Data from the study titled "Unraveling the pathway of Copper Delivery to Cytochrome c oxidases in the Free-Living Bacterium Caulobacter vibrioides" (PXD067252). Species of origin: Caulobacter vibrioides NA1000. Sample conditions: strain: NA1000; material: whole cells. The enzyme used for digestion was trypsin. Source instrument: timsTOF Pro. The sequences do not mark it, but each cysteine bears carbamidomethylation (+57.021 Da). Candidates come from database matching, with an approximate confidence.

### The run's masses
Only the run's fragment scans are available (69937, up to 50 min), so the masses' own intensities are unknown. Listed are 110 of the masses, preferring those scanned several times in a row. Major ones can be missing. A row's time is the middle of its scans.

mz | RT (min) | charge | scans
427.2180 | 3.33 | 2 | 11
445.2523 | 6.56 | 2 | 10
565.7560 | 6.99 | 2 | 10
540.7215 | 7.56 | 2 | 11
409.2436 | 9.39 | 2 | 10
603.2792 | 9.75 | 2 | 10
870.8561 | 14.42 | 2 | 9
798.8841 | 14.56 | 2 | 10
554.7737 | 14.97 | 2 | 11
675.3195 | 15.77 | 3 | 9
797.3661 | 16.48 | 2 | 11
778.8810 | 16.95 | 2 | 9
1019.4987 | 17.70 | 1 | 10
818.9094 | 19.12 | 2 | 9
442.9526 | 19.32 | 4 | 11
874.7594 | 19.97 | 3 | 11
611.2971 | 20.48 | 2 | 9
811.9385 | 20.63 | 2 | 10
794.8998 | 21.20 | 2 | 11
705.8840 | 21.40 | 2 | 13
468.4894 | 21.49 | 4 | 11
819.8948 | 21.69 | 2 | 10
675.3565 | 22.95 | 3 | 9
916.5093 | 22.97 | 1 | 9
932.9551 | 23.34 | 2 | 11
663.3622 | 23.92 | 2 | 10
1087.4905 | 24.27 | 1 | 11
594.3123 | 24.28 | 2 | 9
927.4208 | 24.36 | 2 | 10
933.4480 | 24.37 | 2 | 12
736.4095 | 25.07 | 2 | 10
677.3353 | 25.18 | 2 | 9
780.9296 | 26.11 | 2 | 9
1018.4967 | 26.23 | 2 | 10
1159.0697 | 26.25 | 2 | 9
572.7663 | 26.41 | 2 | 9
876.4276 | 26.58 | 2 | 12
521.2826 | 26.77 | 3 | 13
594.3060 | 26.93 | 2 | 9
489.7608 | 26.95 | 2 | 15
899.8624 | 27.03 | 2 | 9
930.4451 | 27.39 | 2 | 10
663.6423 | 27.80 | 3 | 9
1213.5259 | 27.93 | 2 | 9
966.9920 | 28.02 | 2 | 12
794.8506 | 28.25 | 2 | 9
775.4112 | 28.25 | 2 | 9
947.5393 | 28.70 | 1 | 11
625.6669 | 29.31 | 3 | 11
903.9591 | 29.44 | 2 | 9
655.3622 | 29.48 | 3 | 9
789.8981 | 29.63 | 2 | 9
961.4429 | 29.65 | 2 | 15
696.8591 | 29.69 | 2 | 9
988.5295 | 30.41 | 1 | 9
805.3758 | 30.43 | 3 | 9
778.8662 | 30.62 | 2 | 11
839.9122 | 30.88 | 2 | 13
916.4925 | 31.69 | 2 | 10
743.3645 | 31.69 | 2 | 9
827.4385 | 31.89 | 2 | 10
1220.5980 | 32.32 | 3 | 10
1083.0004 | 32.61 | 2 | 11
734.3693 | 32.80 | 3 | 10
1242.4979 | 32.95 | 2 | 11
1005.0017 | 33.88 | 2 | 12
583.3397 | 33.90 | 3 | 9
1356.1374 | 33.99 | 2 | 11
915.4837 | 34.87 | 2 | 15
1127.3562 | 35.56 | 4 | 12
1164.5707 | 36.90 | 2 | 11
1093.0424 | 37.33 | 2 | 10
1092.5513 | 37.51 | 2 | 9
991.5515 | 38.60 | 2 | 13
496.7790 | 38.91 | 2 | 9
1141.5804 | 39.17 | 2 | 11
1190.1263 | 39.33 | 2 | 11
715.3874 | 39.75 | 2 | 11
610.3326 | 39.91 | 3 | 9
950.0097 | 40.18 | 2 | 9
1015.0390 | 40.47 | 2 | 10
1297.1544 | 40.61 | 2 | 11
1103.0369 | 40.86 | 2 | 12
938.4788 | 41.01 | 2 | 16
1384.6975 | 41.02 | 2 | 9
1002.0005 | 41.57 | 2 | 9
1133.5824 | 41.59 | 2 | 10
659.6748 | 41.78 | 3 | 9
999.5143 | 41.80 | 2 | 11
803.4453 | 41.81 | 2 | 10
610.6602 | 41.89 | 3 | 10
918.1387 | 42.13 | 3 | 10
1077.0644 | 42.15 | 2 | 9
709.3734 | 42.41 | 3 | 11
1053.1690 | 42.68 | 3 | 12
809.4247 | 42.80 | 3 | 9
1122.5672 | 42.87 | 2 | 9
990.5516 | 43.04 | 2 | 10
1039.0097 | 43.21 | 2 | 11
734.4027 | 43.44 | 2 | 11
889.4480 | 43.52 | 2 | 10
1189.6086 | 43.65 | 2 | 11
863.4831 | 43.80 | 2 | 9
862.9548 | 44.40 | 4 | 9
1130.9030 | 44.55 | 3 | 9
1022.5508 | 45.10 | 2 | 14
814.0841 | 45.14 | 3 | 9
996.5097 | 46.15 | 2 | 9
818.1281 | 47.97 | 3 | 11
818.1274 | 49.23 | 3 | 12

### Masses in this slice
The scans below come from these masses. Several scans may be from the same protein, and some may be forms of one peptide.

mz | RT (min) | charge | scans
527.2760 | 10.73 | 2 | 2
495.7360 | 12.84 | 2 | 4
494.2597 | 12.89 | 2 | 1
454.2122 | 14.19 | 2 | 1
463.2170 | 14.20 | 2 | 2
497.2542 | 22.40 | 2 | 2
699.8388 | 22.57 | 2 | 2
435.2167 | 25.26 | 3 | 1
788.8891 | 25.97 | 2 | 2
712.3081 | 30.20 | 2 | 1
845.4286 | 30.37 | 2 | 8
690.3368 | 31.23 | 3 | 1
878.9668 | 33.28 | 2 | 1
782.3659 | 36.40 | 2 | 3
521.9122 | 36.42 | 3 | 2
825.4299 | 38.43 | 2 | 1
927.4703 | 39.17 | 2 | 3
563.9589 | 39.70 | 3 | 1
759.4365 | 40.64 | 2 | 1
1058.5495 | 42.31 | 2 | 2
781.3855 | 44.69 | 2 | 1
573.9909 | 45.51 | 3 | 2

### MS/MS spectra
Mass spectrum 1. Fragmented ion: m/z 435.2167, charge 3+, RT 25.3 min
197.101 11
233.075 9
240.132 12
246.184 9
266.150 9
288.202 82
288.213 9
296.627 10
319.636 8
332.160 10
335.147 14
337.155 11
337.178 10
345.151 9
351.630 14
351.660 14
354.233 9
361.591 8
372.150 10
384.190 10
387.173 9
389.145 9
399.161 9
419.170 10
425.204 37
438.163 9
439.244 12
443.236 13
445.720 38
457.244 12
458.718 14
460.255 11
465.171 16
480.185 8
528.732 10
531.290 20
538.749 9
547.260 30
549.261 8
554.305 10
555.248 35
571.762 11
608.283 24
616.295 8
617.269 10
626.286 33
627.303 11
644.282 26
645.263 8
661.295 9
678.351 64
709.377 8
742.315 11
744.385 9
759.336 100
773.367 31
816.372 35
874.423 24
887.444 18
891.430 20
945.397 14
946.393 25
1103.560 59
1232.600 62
Potential peptides:
  AEGRPDFAGDLR (confidence 0.99)
Peak labels: 266.150 = y5++, 288.202 = y2, 445.720 = y8++, 460.255 = y4, 531.290 = y5, 608.283 = b6-H2O, 626.286 = b6, 678.351 = y6, 773.367 = b7, 1103.560 = y10, 1232.600 = y11

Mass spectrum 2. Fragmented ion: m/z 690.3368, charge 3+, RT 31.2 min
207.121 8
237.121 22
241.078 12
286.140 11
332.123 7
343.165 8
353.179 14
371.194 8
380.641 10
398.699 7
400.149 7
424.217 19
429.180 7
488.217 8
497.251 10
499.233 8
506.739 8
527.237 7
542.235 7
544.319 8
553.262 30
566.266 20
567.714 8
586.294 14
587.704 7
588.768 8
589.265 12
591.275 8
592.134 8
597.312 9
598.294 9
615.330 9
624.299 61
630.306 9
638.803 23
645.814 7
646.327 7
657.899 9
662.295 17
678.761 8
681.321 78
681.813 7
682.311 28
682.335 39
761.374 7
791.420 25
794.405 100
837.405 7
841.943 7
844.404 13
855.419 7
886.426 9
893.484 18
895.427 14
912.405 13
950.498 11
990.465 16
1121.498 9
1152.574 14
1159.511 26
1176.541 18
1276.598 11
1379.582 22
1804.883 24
Potential peptides:
  TYPHYVTQEGVLGAEYNK (confidence 0.99)
Peak labels: 237.121 = a2, 286.140 = int EGV, 371.194 = int LGAE, 424.217 = y3, 497.251 = int PHYV, 499.233 = b4, 553.262 = y4, 588.768 = b10++, 589.265 = b10++ 13C, 624.299 = y5, 645.814 = y12-H2O++, 662.295 = b5, 681.321 = y6, 761.374 = b6, 794.405 = y7, 844.404 = b7-H2O, 893.484 = y8, 950.498 = y9, 990.465 = b8, 1159.511 = b10-NH3, 1176.541 = b10, 1804.883 = y16

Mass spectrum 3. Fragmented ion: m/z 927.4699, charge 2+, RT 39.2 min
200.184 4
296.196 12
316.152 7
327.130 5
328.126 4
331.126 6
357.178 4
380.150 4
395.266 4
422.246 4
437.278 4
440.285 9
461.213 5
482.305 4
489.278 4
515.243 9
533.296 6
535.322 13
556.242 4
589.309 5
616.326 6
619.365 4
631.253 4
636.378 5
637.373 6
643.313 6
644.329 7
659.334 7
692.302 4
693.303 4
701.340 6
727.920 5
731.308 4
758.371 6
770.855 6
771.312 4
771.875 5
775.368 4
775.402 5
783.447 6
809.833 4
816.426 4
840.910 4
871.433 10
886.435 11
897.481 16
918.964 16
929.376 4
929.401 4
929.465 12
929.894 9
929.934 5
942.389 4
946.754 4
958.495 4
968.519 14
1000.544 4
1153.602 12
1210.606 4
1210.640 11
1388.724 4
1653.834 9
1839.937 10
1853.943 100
Potential peptides:
  ISLSDQGGQANFTLQFK (confidence 0.99)
Peak labels: 296.196 = b3-H2O, 316.152 = int LSD, 331.126 = int SDQ, 422.246 = y3, 461.213 = int QANF, 535.322 = y4, 636.378 = y5, 644.329 = b6, 701.340 = b7, 758.371 = b8, 783.447 = y6, 886.435 = b9, 897.481 = y7, 918.964 = precursor-NH3++, 968.519 = y8, 1153.602 = y10, 1210.606 = y11, 1653.834 = y15, 1853.943 = precursor

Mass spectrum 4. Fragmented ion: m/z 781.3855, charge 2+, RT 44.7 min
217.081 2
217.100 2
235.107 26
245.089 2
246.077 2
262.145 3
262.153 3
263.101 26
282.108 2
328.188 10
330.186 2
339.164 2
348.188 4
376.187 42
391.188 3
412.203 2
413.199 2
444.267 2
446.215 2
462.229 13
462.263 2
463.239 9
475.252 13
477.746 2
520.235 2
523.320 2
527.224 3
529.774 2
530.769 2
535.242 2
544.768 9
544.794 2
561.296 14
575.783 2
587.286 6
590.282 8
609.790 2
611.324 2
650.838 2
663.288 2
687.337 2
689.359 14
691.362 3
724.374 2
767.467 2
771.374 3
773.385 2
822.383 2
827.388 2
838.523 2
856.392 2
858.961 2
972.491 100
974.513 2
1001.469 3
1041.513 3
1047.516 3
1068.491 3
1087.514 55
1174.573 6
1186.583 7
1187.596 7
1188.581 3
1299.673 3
Potential peptides:
  DFLVDPWQVAESR (confidence 0.99)
Peak labels: 217.081 = int ES, 235.107 = a2, 245.089 = b2-H2O, 262.153 = y2, 263.101 = b2, 328.188 = int LVD, 348.188 = a3, 376.187 = b3, 391.188 = y3, 462.229 = y4, 475.252 = b4, 477.746 = y8-H2O++, 527.224 = int DPWQ, 561.296 = y5, 590.282 = b5, 687.337 = b6, 689.359 = y6, 972.491 = y8, 1001.469 = b8, 1087.514 = y9, 1186.583 = y10, 1187.596 = y10 13C, 1299.673 = y11

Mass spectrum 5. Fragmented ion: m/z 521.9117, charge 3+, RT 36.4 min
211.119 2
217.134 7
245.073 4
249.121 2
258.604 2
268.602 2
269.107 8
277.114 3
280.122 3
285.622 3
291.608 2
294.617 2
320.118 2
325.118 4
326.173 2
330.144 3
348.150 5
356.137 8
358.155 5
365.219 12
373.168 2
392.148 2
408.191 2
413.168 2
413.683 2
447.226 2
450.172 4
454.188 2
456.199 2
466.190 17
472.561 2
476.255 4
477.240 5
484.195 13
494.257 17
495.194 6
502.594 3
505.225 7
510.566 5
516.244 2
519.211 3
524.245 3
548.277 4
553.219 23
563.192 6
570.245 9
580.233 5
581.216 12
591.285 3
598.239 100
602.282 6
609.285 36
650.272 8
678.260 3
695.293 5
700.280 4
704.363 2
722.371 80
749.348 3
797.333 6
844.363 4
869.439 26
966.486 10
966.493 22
Potential peptides:
  MHSQNPFLDEFAK (confidence 0.99)
Peak labels: 269.107 = b2, 348.150 = b6++, 356.137 = b3, 365.219 = y3, 392.148 = int DEF, 413.168 = b7-NH3++, 456.199 = a4, 466.190 = b4-H2O, 476.255 = y4-H2O, 477.240 = y4-NH3, 484.195 = b4, 494.257 = y4, 505.225 = int FLDE, 516.244 = precursor-NH3+++, 570.245 = a5, 580.233 = b5-H2O, 581.216 = b5-NH3, 598.239 = b5, 602.282 = int PFLDE, 609.285 = y5, 678.260 = b6-NH3, 695.293 = b6, 704.363 = y6-H2O, 722.371 = y6, 749.348 = int PFLDEF, 869.439 = y7, 966.493 = y8

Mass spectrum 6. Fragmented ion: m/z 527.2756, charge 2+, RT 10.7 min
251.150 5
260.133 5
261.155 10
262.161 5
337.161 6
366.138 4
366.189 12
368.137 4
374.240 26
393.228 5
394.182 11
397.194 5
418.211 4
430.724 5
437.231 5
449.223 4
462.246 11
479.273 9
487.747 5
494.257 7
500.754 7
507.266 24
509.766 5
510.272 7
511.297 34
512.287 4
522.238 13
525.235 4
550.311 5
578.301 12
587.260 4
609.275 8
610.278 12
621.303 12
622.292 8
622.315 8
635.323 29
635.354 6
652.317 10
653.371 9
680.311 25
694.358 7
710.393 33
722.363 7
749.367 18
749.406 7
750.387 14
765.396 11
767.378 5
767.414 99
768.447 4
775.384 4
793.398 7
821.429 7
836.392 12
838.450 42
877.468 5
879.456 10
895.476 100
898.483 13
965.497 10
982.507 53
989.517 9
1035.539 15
Potential peptides: unidentified

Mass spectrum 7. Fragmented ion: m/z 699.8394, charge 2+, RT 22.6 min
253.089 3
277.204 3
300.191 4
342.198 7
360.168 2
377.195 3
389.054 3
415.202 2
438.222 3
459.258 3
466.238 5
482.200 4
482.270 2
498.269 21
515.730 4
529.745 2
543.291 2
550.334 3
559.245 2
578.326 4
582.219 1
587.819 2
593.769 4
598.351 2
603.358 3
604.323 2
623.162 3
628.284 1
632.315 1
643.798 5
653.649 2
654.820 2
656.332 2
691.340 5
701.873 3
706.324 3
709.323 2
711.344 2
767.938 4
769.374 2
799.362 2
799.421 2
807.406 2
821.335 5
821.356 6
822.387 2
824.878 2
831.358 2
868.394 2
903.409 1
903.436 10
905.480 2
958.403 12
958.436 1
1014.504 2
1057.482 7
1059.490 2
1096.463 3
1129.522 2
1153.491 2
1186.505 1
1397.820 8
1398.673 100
Potential peptides:
  LVEVHDEAEMAR (confidence 0.99)
Peak labels: 342.198 = b3, 360.168 = y3-NH3, 377.195 = y3, 438.222 = b8-H2O++, 550.334 = a5, 578.326 = b5, 593.769 = y10++, 706.324 = y6, 821.356 = y7, 822.387 = b7, 958.403 = y8, 1057.482 = y9, 1186.505 = y10

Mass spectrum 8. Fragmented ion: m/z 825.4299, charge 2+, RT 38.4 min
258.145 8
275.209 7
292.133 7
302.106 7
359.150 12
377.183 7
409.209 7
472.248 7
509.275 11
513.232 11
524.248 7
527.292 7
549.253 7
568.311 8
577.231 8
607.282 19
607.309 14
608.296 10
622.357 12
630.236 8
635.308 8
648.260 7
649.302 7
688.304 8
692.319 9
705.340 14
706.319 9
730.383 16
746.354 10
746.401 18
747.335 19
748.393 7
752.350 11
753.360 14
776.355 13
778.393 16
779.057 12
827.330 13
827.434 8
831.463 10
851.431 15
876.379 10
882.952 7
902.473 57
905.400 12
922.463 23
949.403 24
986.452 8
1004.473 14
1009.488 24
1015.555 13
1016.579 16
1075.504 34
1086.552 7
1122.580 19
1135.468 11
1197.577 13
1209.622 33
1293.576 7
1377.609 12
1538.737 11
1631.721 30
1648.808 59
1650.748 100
Potential peptides:
  SAPIASLSAVEVDYAR at M+1 (confidence 0.85)
  none of these (confidence 0.15)
Peak labels: 509.275 = b6-H2O, 524.248 = y4, 527.292 = b6, 622.357 = b7-H2O, 752.350 = y6, 753.360 = y6 13C, 851.431 = y7, 922.463 = y8, 1009.488 = y9, 1122.580 = y10, 1209.622 = y11

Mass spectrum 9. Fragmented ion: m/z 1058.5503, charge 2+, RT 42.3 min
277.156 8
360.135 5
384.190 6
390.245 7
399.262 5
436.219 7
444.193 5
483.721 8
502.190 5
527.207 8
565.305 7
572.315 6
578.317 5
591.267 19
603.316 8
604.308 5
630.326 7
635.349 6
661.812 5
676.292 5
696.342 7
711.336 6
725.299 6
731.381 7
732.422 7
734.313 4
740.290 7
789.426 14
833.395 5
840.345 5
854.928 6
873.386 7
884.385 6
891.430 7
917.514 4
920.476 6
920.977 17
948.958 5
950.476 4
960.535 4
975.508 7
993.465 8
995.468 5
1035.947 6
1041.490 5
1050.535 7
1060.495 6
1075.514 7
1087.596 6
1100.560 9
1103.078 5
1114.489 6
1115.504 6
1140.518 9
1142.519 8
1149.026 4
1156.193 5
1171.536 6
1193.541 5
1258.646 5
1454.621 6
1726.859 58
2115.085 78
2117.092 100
Potential peptides:
  YLLPDQADLAGVAVVGEETR (confidence 0.90)
Peak labels: 277.156 = b2, 390.245 = b3, 591.267 = y5, 854.928 = y17-H2O++, 920.476 = y18++, 1087.596 = y11, 1100.560 = b10, 1726.859 = y17

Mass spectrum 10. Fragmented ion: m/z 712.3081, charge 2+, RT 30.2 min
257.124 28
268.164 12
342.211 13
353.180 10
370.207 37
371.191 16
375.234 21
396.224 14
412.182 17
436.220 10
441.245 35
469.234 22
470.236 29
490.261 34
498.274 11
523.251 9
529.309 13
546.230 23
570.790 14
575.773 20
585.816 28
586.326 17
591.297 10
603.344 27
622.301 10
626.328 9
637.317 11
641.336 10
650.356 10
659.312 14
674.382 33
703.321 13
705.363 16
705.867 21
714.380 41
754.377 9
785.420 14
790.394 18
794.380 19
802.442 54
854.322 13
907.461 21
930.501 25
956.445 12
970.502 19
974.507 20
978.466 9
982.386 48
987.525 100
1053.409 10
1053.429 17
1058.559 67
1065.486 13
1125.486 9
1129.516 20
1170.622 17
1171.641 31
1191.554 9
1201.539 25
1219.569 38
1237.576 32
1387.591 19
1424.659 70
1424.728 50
Potential peptides:
  ADLAAGACFPCDR (confidence 0.90)
Peak labels: 353.180 = b4-H2O, 371.191 = b4, 854.322 = y6, 956.445 = b10-H2O, 982.386 = y8, 1053.429 = y9

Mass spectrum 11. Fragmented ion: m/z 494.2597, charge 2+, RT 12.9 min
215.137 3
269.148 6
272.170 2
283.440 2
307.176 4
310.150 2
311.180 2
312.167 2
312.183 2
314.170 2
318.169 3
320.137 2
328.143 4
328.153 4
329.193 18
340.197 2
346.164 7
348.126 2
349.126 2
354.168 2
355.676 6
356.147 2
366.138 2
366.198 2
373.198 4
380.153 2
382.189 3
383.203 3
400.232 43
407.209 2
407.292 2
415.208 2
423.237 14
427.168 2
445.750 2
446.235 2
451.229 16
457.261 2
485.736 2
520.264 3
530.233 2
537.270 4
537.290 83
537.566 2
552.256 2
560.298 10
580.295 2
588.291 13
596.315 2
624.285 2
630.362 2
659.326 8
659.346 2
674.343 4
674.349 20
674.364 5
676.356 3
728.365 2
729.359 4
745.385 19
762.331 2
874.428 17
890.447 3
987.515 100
Potential peptides:
  LEAHHAPGR (confidence 0.99)
Peak labels: 215.137 = a2, 269.148 = y5++, 312.167 = y3-NH3, 314.170 = b3, 329.193 = y3, 346.164 = int AHH, 373.198 = y7++, 383.203 = y4-NH3, 400.232 = y4, 407.209 = b8++, 423.237 = a4, 451.229 = b4, 520.264 = y5-NH3, 537.290 = y5, 560.298 = a5, 588.291 = b5, 659.326 = b6, 674.349 = y6, 728.365 = y7-NH3, 745.385 = y7, 874.428 = y8, 987.515 = precursor

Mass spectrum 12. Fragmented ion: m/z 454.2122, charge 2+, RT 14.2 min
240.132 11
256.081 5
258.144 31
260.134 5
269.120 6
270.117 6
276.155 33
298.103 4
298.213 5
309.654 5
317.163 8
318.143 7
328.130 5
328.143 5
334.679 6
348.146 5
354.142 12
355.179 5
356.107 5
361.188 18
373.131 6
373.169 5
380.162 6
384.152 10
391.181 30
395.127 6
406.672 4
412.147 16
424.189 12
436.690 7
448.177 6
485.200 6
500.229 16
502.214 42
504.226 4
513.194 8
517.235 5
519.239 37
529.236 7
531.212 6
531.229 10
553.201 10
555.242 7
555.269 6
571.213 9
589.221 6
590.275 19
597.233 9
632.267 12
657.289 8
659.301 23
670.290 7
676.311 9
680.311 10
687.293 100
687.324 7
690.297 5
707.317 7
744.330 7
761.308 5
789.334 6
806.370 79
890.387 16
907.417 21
Potential peptides:
  TFS(-h2o)AQDEK (confidence 0.90)
Peak labels: 258.144 = y2-H2O, 276.155 = y2, 318.143 = b3, 373.169 = y3-H2O, 384.152 = int S(-h2o)AQD, 391.181 = y3, 502.214 = y4-NH3, 517.235 = b5, 519.239 = y4, 590.275 = y5, 632.267 = b6, 659.301 = y6, 761.308 = b7, 789.334 = y7-NH3, 806.370 = y7, 907.417 = precursor

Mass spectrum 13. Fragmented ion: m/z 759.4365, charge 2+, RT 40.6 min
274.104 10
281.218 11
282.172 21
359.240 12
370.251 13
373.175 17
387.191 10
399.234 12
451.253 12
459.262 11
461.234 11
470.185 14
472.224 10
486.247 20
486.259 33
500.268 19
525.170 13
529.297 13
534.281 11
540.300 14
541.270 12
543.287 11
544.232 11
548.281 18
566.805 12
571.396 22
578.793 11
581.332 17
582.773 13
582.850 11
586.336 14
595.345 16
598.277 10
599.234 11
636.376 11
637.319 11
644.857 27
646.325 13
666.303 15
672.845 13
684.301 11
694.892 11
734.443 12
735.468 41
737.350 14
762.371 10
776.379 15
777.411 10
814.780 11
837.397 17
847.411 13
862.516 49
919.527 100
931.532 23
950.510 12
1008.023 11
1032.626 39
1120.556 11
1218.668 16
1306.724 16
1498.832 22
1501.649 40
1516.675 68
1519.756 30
Potential peptides:
  VLSGEIGQYIVIAR (confidence 0.99)
Peak labels: 274.104 = int SGE, 359.240 = y3, 486.259 = b5, 571.396 = y5, 581.332 = y10++, 644.857 = y12-NH3++, 734.443 = y6, 862.516 = y7, 919.527 = y8, 1032.626 = y9, 1218.668 = y11

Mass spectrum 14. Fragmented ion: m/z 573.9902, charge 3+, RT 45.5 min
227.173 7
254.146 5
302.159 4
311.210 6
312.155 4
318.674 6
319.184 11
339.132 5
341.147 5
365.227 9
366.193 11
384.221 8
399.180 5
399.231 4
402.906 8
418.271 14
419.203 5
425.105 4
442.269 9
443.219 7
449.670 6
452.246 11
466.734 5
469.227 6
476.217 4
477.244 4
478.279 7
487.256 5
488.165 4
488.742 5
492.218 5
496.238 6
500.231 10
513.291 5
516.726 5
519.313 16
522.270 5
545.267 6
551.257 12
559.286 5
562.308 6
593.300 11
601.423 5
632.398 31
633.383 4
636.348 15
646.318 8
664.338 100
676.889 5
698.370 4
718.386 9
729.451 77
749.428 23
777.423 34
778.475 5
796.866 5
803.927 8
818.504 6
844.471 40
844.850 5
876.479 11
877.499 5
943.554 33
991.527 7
Potential peptides:
  AHGVIDAIVDPLTSALK (confidence 0.99)
Peak labels: 312.155 = int VDP, 365.227 = y7++, 418.271 = y4, 478.279 = b5, 487.256 = b10-H2O++, 519.313 = y5, 593.300 = b6, 632.398 = y6, 636.348 = a7, 646.318 = b7-H2O, 664.338 = b7, 729.451 = y7, 749.428 = a8, 777.423 = b8, 844.471 = y8, 876.479 = b9, 943.554 = y9, 991.527 = b10

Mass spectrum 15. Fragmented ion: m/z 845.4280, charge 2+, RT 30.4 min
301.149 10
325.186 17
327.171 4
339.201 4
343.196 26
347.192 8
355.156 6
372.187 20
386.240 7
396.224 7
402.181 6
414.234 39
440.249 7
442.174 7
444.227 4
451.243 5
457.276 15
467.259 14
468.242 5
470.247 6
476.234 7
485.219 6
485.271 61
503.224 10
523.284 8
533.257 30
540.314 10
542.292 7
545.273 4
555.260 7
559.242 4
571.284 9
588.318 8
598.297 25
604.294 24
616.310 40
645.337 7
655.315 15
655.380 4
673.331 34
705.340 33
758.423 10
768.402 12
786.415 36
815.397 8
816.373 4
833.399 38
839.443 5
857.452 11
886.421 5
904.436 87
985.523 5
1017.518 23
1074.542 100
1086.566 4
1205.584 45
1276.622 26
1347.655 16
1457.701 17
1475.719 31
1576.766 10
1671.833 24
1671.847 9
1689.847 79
Potential peptides:
  LTQAAMGIAQTAGEEAK (confidence 0.99)
Peak labels: 301.149 = int TQA, 325.186 = b3-H2O, 343.196 = b3, 347.192 = y3, 372.187 = int TQAA, 386.240 = a4, 396.224 = b4-H2O, 402.181 = int QAAM, 414.234 = b4, 457.276 = a5, 467.259 = b5-H2O, 468.242 = b5-NH3, 476.234 = y4, 485.271 = b5, 533.257 = y5, 588.318 = a6, 598.297 = b6-H2O, 604.294 = y6, 616.310 = b6, 645.337 = a7, 655.315 = b7-H2O, 673.331 = b7, 705.340 = y7, 758.423 = a8, 768.402 = b8-H2O, 786.415 = b8, 815.397 = y8-H2O, 816.373 = y8-NH3, 833.399 = y8, 839.443 = b9-H2O, 857.452 = b9, 886.421 = y9-H2O, 904.436 = y9, 985.523 = b10, 1017.518 = y10, 1074.542 = y11, 1086.566 = b11, 1205.584 = y12, 1276.622 = y13, 1347.655 = y14, 1457.701 = y15-H2O, 1475.719 = y15, 1576.766 = y16, 1689.847 = precursor

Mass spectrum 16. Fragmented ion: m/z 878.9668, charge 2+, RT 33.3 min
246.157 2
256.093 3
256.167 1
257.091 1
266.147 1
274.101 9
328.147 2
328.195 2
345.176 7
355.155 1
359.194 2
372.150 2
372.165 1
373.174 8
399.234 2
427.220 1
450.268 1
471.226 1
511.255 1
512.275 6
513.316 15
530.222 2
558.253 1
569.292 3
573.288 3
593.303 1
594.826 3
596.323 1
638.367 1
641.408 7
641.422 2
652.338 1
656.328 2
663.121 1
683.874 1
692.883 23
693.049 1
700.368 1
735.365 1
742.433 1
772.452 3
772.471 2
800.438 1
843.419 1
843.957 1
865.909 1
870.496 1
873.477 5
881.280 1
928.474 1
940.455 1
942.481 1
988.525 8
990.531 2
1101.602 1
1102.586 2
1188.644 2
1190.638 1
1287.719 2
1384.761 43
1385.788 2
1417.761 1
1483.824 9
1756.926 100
Potential peptides:
  ASDVPVSIDTMKPAVAR (confidence 0.99)
Peak labels: 246.157 = y2, 256.093 = b3-H2O, 274.101 = b3, 328.195 = y3-NH3, 345.176 = a4, 355.155 = b4-H2O, 373.174 = b4, 399.234 = y4-NH3, 512.275 = int PVSID, 513.316 = y5, 569.292 = b6, 594.826 = y11++, 641.408 = y6, 656.328 = b7, 683.874 = y13-H2O++, 692.883 = y13++, 742.433 = y14++, 772.452 = y7, 988.525 = y9, 1101.602 = y10, 1188.644 = y11, 1287.719 = y12, 1384.761 = y13, 1483.824 = y14, 1756.926 = precursor

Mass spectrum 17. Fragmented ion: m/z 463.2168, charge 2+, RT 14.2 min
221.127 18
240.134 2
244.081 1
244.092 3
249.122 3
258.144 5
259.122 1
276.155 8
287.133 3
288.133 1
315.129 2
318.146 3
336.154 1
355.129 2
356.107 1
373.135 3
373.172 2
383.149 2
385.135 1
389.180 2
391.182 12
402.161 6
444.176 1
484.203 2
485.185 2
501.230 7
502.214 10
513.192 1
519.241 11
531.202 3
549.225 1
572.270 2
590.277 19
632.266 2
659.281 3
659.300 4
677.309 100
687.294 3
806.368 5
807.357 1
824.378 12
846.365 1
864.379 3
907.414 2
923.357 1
Relative to scan 12, this peptide measures about 18.01 Da heavier. Recurring here: that scan's y2, y3, y4 and y5. Shifted by that mass: that scan's b3 to 336.154, y6 to 677.309, y7 to 824.378.
Potential peptides:
  TFSAQDEK (confidence 0.99)
Peak labels: 221.127 = a2, 244.092 = int QD, 249.122 = b2, 258.144 = y2-H2O, 276.155 = y2, 287.133 = int SAQ, 315.129 = int AQD, 318.146 = b3-H2O, 336.154 = b3, 373.135 = int QDE, 373.172 = y3-H2O, 389.180 = b4-H2O, 391.182 = y3, 402.161 = int SAQD, 501.230 = y4-H2O, 502.214 = y4-NH3, 519.241 = y4, 572.270 = y5-H2O, 590.277 = y5, 632.266 = b6-H2O, 659.300 = y6-H2O, 677.309 = y6, 806.368 = y7-H2O, 807.357 = y7-NH3, 824.378 = y7

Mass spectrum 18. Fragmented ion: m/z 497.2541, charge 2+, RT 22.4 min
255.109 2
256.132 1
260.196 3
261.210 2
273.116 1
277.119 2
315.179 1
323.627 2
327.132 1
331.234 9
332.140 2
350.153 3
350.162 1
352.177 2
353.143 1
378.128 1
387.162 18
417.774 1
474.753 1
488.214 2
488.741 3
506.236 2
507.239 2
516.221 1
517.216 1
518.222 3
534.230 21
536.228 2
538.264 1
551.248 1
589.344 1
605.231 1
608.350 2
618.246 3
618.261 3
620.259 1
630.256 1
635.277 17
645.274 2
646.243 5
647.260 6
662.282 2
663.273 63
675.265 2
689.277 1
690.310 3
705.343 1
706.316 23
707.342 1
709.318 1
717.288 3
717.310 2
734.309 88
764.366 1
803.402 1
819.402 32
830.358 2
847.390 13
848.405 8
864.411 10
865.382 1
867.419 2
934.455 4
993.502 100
Potential peptides:
  RDDFEALK (confidence 0.99)
Peak labels: 255.109 = b2-NH3, 260.196 = y2, 277.119 = int FE, 323.627 = b5-NH3++, 331.234 = y3, 332.140 = b5++, 378.128 = int DDF, 387.162 = b3, 488.741 = precursor-NH3++, 506.236 = a4, 516.221 = b4-H2O, 534.230 = b4, 635.277 = a5, 646.243 = b5-NH3, 663.273 = b5, 705.343 = y6-NH3, 706.316 = a6, 717.288 = b6-NH3, 734.309 = b6, 819.402 = a7, 847.390 = b7, 993.502 = precursor

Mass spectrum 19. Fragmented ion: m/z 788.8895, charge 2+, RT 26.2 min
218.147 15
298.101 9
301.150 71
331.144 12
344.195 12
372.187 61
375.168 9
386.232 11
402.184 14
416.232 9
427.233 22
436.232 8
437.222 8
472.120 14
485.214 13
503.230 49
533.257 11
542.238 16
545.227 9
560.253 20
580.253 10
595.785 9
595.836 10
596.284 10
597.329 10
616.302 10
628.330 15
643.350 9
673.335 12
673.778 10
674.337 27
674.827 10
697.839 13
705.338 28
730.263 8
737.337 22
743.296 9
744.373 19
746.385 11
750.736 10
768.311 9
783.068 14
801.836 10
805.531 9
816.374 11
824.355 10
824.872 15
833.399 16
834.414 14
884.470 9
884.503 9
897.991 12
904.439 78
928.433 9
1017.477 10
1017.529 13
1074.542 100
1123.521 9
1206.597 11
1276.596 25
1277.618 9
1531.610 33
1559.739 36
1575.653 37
Against scan 15, the neutral mass is about 113.08 Da lighter. Recurring here: that scan's y5, y7, y8, y9, y10 and y11. Shifted by that mass: scan 15's b4 to 301.150 (b3 here), b5 to 372.187 (b4 here), b6 to 503.230 (b5 here), b7 to 560.253 (b6 here), b8 to 673.335 (b7 here).
Potential peptides:
  TQAAMGIAQTAGEEAK (confidence 0.99)
Peak labels: 218.147 = y2, 301.150 = b3, 331.144 = int AAMG, 344.195 = a4, 372.187 = b4, 402.184 = int QAAM, 485.214 = b5-H2O, 503.230 = b5, 533.257 = y5, 542.238 = b6-H2O, 560.253 = b6, 673.335 = b7, 674.337 = y14++, 705.338 = y7, 744.373 = b8, 816.374 = y8-NH3, 833.399 = y8, 904.439 = y9, 1017.529 = y10, 1074.542 = y11

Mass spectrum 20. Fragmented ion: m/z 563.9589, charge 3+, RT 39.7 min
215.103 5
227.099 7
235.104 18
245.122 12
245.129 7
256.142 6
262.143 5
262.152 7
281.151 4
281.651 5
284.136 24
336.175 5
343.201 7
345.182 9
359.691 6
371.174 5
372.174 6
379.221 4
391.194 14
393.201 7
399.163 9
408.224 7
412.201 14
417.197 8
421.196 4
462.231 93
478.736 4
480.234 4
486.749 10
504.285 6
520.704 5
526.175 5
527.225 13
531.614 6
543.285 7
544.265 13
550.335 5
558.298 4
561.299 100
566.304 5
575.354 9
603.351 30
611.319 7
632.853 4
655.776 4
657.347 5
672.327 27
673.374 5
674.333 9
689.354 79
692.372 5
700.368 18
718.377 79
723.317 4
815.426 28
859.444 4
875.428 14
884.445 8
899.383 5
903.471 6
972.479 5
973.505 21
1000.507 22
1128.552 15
Compared with scan 4, this peptide measures about 128.10 Da heavier. Shared peaks include that scan's y2, y4, y5, y6 and y8. Shifted by that mass: that scan's b2 to 391.194 (b3 here), b3 to 504.285 (b4 here), b4 to 603.351 (b5 here), b5 to 718.377 (b6 here), b6 to 815.426 (b7 here).
Potential peptides:
  KDFLVDPWQVAESR (confidence 0.99)
Peak labels: 215.103 = int VD, 227.099 = b2-NH3, 245.122 = y2-NH3, 262.152 = y2, 281.151 = y5++, 336.175 = y6-H2O++, 345.182 = y6++, 359.691 = b6++, 391.194 = b3, 399.163 = int DPW, 408.224 = b7++, 412.201 = int PWQ, 462.231 = y4, 486.749 = y8++, 504.285 = b4, 527.225 = int DPWQ, 543.285 = y5-H2O, 544.265 = y9++, 561.299 = y5, 575.354 = a5, 603.351 = b5, 672.327 = y6-NH3, 689.354 = y6, 700.368 = b6-H2O, 718.377 = b6, 815.426 = b7, 875.428 = y7, 972.479 = y8

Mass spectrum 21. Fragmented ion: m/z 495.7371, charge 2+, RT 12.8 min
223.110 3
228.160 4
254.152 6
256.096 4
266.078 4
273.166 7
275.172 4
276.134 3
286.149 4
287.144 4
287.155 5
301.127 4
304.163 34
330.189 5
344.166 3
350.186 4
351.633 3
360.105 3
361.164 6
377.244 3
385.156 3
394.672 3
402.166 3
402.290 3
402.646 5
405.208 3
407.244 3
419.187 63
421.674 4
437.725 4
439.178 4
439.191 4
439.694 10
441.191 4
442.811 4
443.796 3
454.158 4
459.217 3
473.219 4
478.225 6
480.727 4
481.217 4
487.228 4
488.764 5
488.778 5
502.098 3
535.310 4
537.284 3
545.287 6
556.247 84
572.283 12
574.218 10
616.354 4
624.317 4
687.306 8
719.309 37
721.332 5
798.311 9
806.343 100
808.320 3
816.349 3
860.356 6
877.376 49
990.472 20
Potential peptides: no confident match

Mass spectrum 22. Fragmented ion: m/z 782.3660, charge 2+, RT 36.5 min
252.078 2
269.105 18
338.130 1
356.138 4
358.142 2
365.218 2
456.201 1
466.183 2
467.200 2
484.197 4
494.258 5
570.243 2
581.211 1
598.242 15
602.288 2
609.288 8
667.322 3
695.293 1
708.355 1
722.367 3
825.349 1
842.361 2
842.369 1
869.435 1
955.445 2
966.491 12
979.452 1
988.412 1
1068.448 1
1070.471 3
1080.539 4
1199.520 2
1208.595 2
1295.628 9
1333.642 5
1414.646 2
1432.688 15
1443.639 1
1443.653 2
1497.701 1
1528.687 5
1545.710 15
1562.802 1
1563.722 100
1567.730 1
Same neutral mass as scan 5, at another charge and at about the same time. Recurring here: that scan's b5, b6, y3, y4, y5, y6, y7 and y8.
Potential peptides:
  MHSQNPFLDEFAK (confidence 0.99)
Peak labels: 269.105 = b2, 338.130 = b3-H2O, 356.138 = b3, 365.218 = y3, 456.201 = a4, 466.183 = b4-H2O, 467.200 = int HSQN, 484.197 = b4, 494.258 = y4, 570.243 = a5, 581.211 = b5-NH3, 598.242 = b5, 609.288 = y5, 695.293 = b6, 722.367 = y6, 842.361 = b7, 869.435 = y7, 955.445 = b8, 966.491 = y8, 1070.471 = b9, 1080.539 = y9, 1199.520 = b10, 1208.595 = y10, 1295.628 = y11, 1432.688 = y12, 1563.722 = precursor

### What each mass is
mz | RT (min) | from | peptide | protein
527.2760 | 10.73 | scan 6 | unlabelled | -
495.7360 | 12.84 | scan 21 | unlabelled | -
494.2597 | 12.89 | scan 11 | LEAHHAPGR | trpC
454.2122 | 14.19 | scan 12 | TFS(-h2o)AQDEK | DUF3576 domain-containing protein (A0A0H3CEJ8)
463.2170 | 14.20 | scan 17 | TFSAQDEK | DUF3576 domain-containing protein (A0A0H3CEJ8)
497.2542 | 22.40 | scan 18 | RDDFEALK | BMFP membrane fusogenic protein (A0A0H3C618)
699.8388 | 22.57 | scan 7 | LVEVHDEAEMAR | trpC
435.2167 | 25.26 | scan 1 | AEGRPDFAGDLR | Molybdenum cofactor sulfurase related protein (A0A0H3C6N0)
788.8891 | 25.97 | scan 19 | TQAAMGIAQTAGEEAK | BMFP membrane fusogenic protein (A0A0H3C618)
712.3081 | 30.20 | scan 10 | ADLAAGACFPCDR | Molybdenum cofactor sulfurase related protein (A0A0H3C6N0)
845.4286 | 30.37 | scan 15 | LTQAAMGIAQTAGEEAK | BMFP membrane fusogenic protein (A0A0H3C618)
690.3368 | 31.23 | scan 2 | TYPHYVTQEGVLGAEYNK | Alpha-glucosidase (A0A0H3C6M8)
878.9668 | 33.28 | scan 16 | ASDVPVSIDTMKPAVAR | Dihydropteroate synthase (A0A0H3CCU6)
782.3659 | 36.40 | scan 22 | MHSQNPFLDEFAK | BMFP membrane fusogenic protein (A0A0H3C618)
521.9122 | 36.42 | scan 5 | MHSQNPFLDEFAK | BMFP membrane fusogenic protein (A0A0H3C618)
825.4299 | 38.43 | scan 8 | SAPIASLSAVEVDYAR at M+1 | malK
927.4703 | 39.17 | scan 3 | ISLSDQGGQANFTLQFK | Alpha-glucosidase (A0A0H3C6M8)
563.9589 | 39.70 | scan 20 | KDFLVDPWQVAESR | trpC
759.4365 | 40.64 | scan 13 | VLSGEIGQYIVIAR | Alpha-glucosidase (A0A0H3C6M8)
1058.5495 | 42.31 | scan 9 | YLLPDQADLAGVAVVGEETR | Alpha-glucosidase (A0A0H3C6M8)
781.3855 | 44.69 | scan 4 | DFLVDPWQVAESR | trpC
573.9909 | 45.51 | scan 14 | AHGVIDAIVDPLTSALK | argJ

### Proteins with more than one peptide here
- Scans 1 and 10: 2 peptides of Molybdenum cofactor sulfurase related protein (CCNA_00915, A0A0H3C6N0). These scans cover residues 24-36 and 87-98 of its 253 residues.
- Scans 2, 3, 9 and 13: 4 peptides of Alpha-glucosidase (CCNA_00838, A0A0H3C6M8). These scans cover residues 40-56, 140-159, 455-472 and 569-582 of its 657 residues.
- Scans 4, 7, 11 and 20: 4 peptides of Indole-3-glycerol phosphate synthase (trpC, B8GWP9). These scans cover residues 45-53, 121-134 and 168-179 of its 262 residues.
- Scans 5, 15, 18, 19 and 22: 4 peptides of BMFP membrane fusogenic protein (CCNA_00526, A0A0H3C618). These scans cover residues 1-30 and 49-56 of its 85 residues.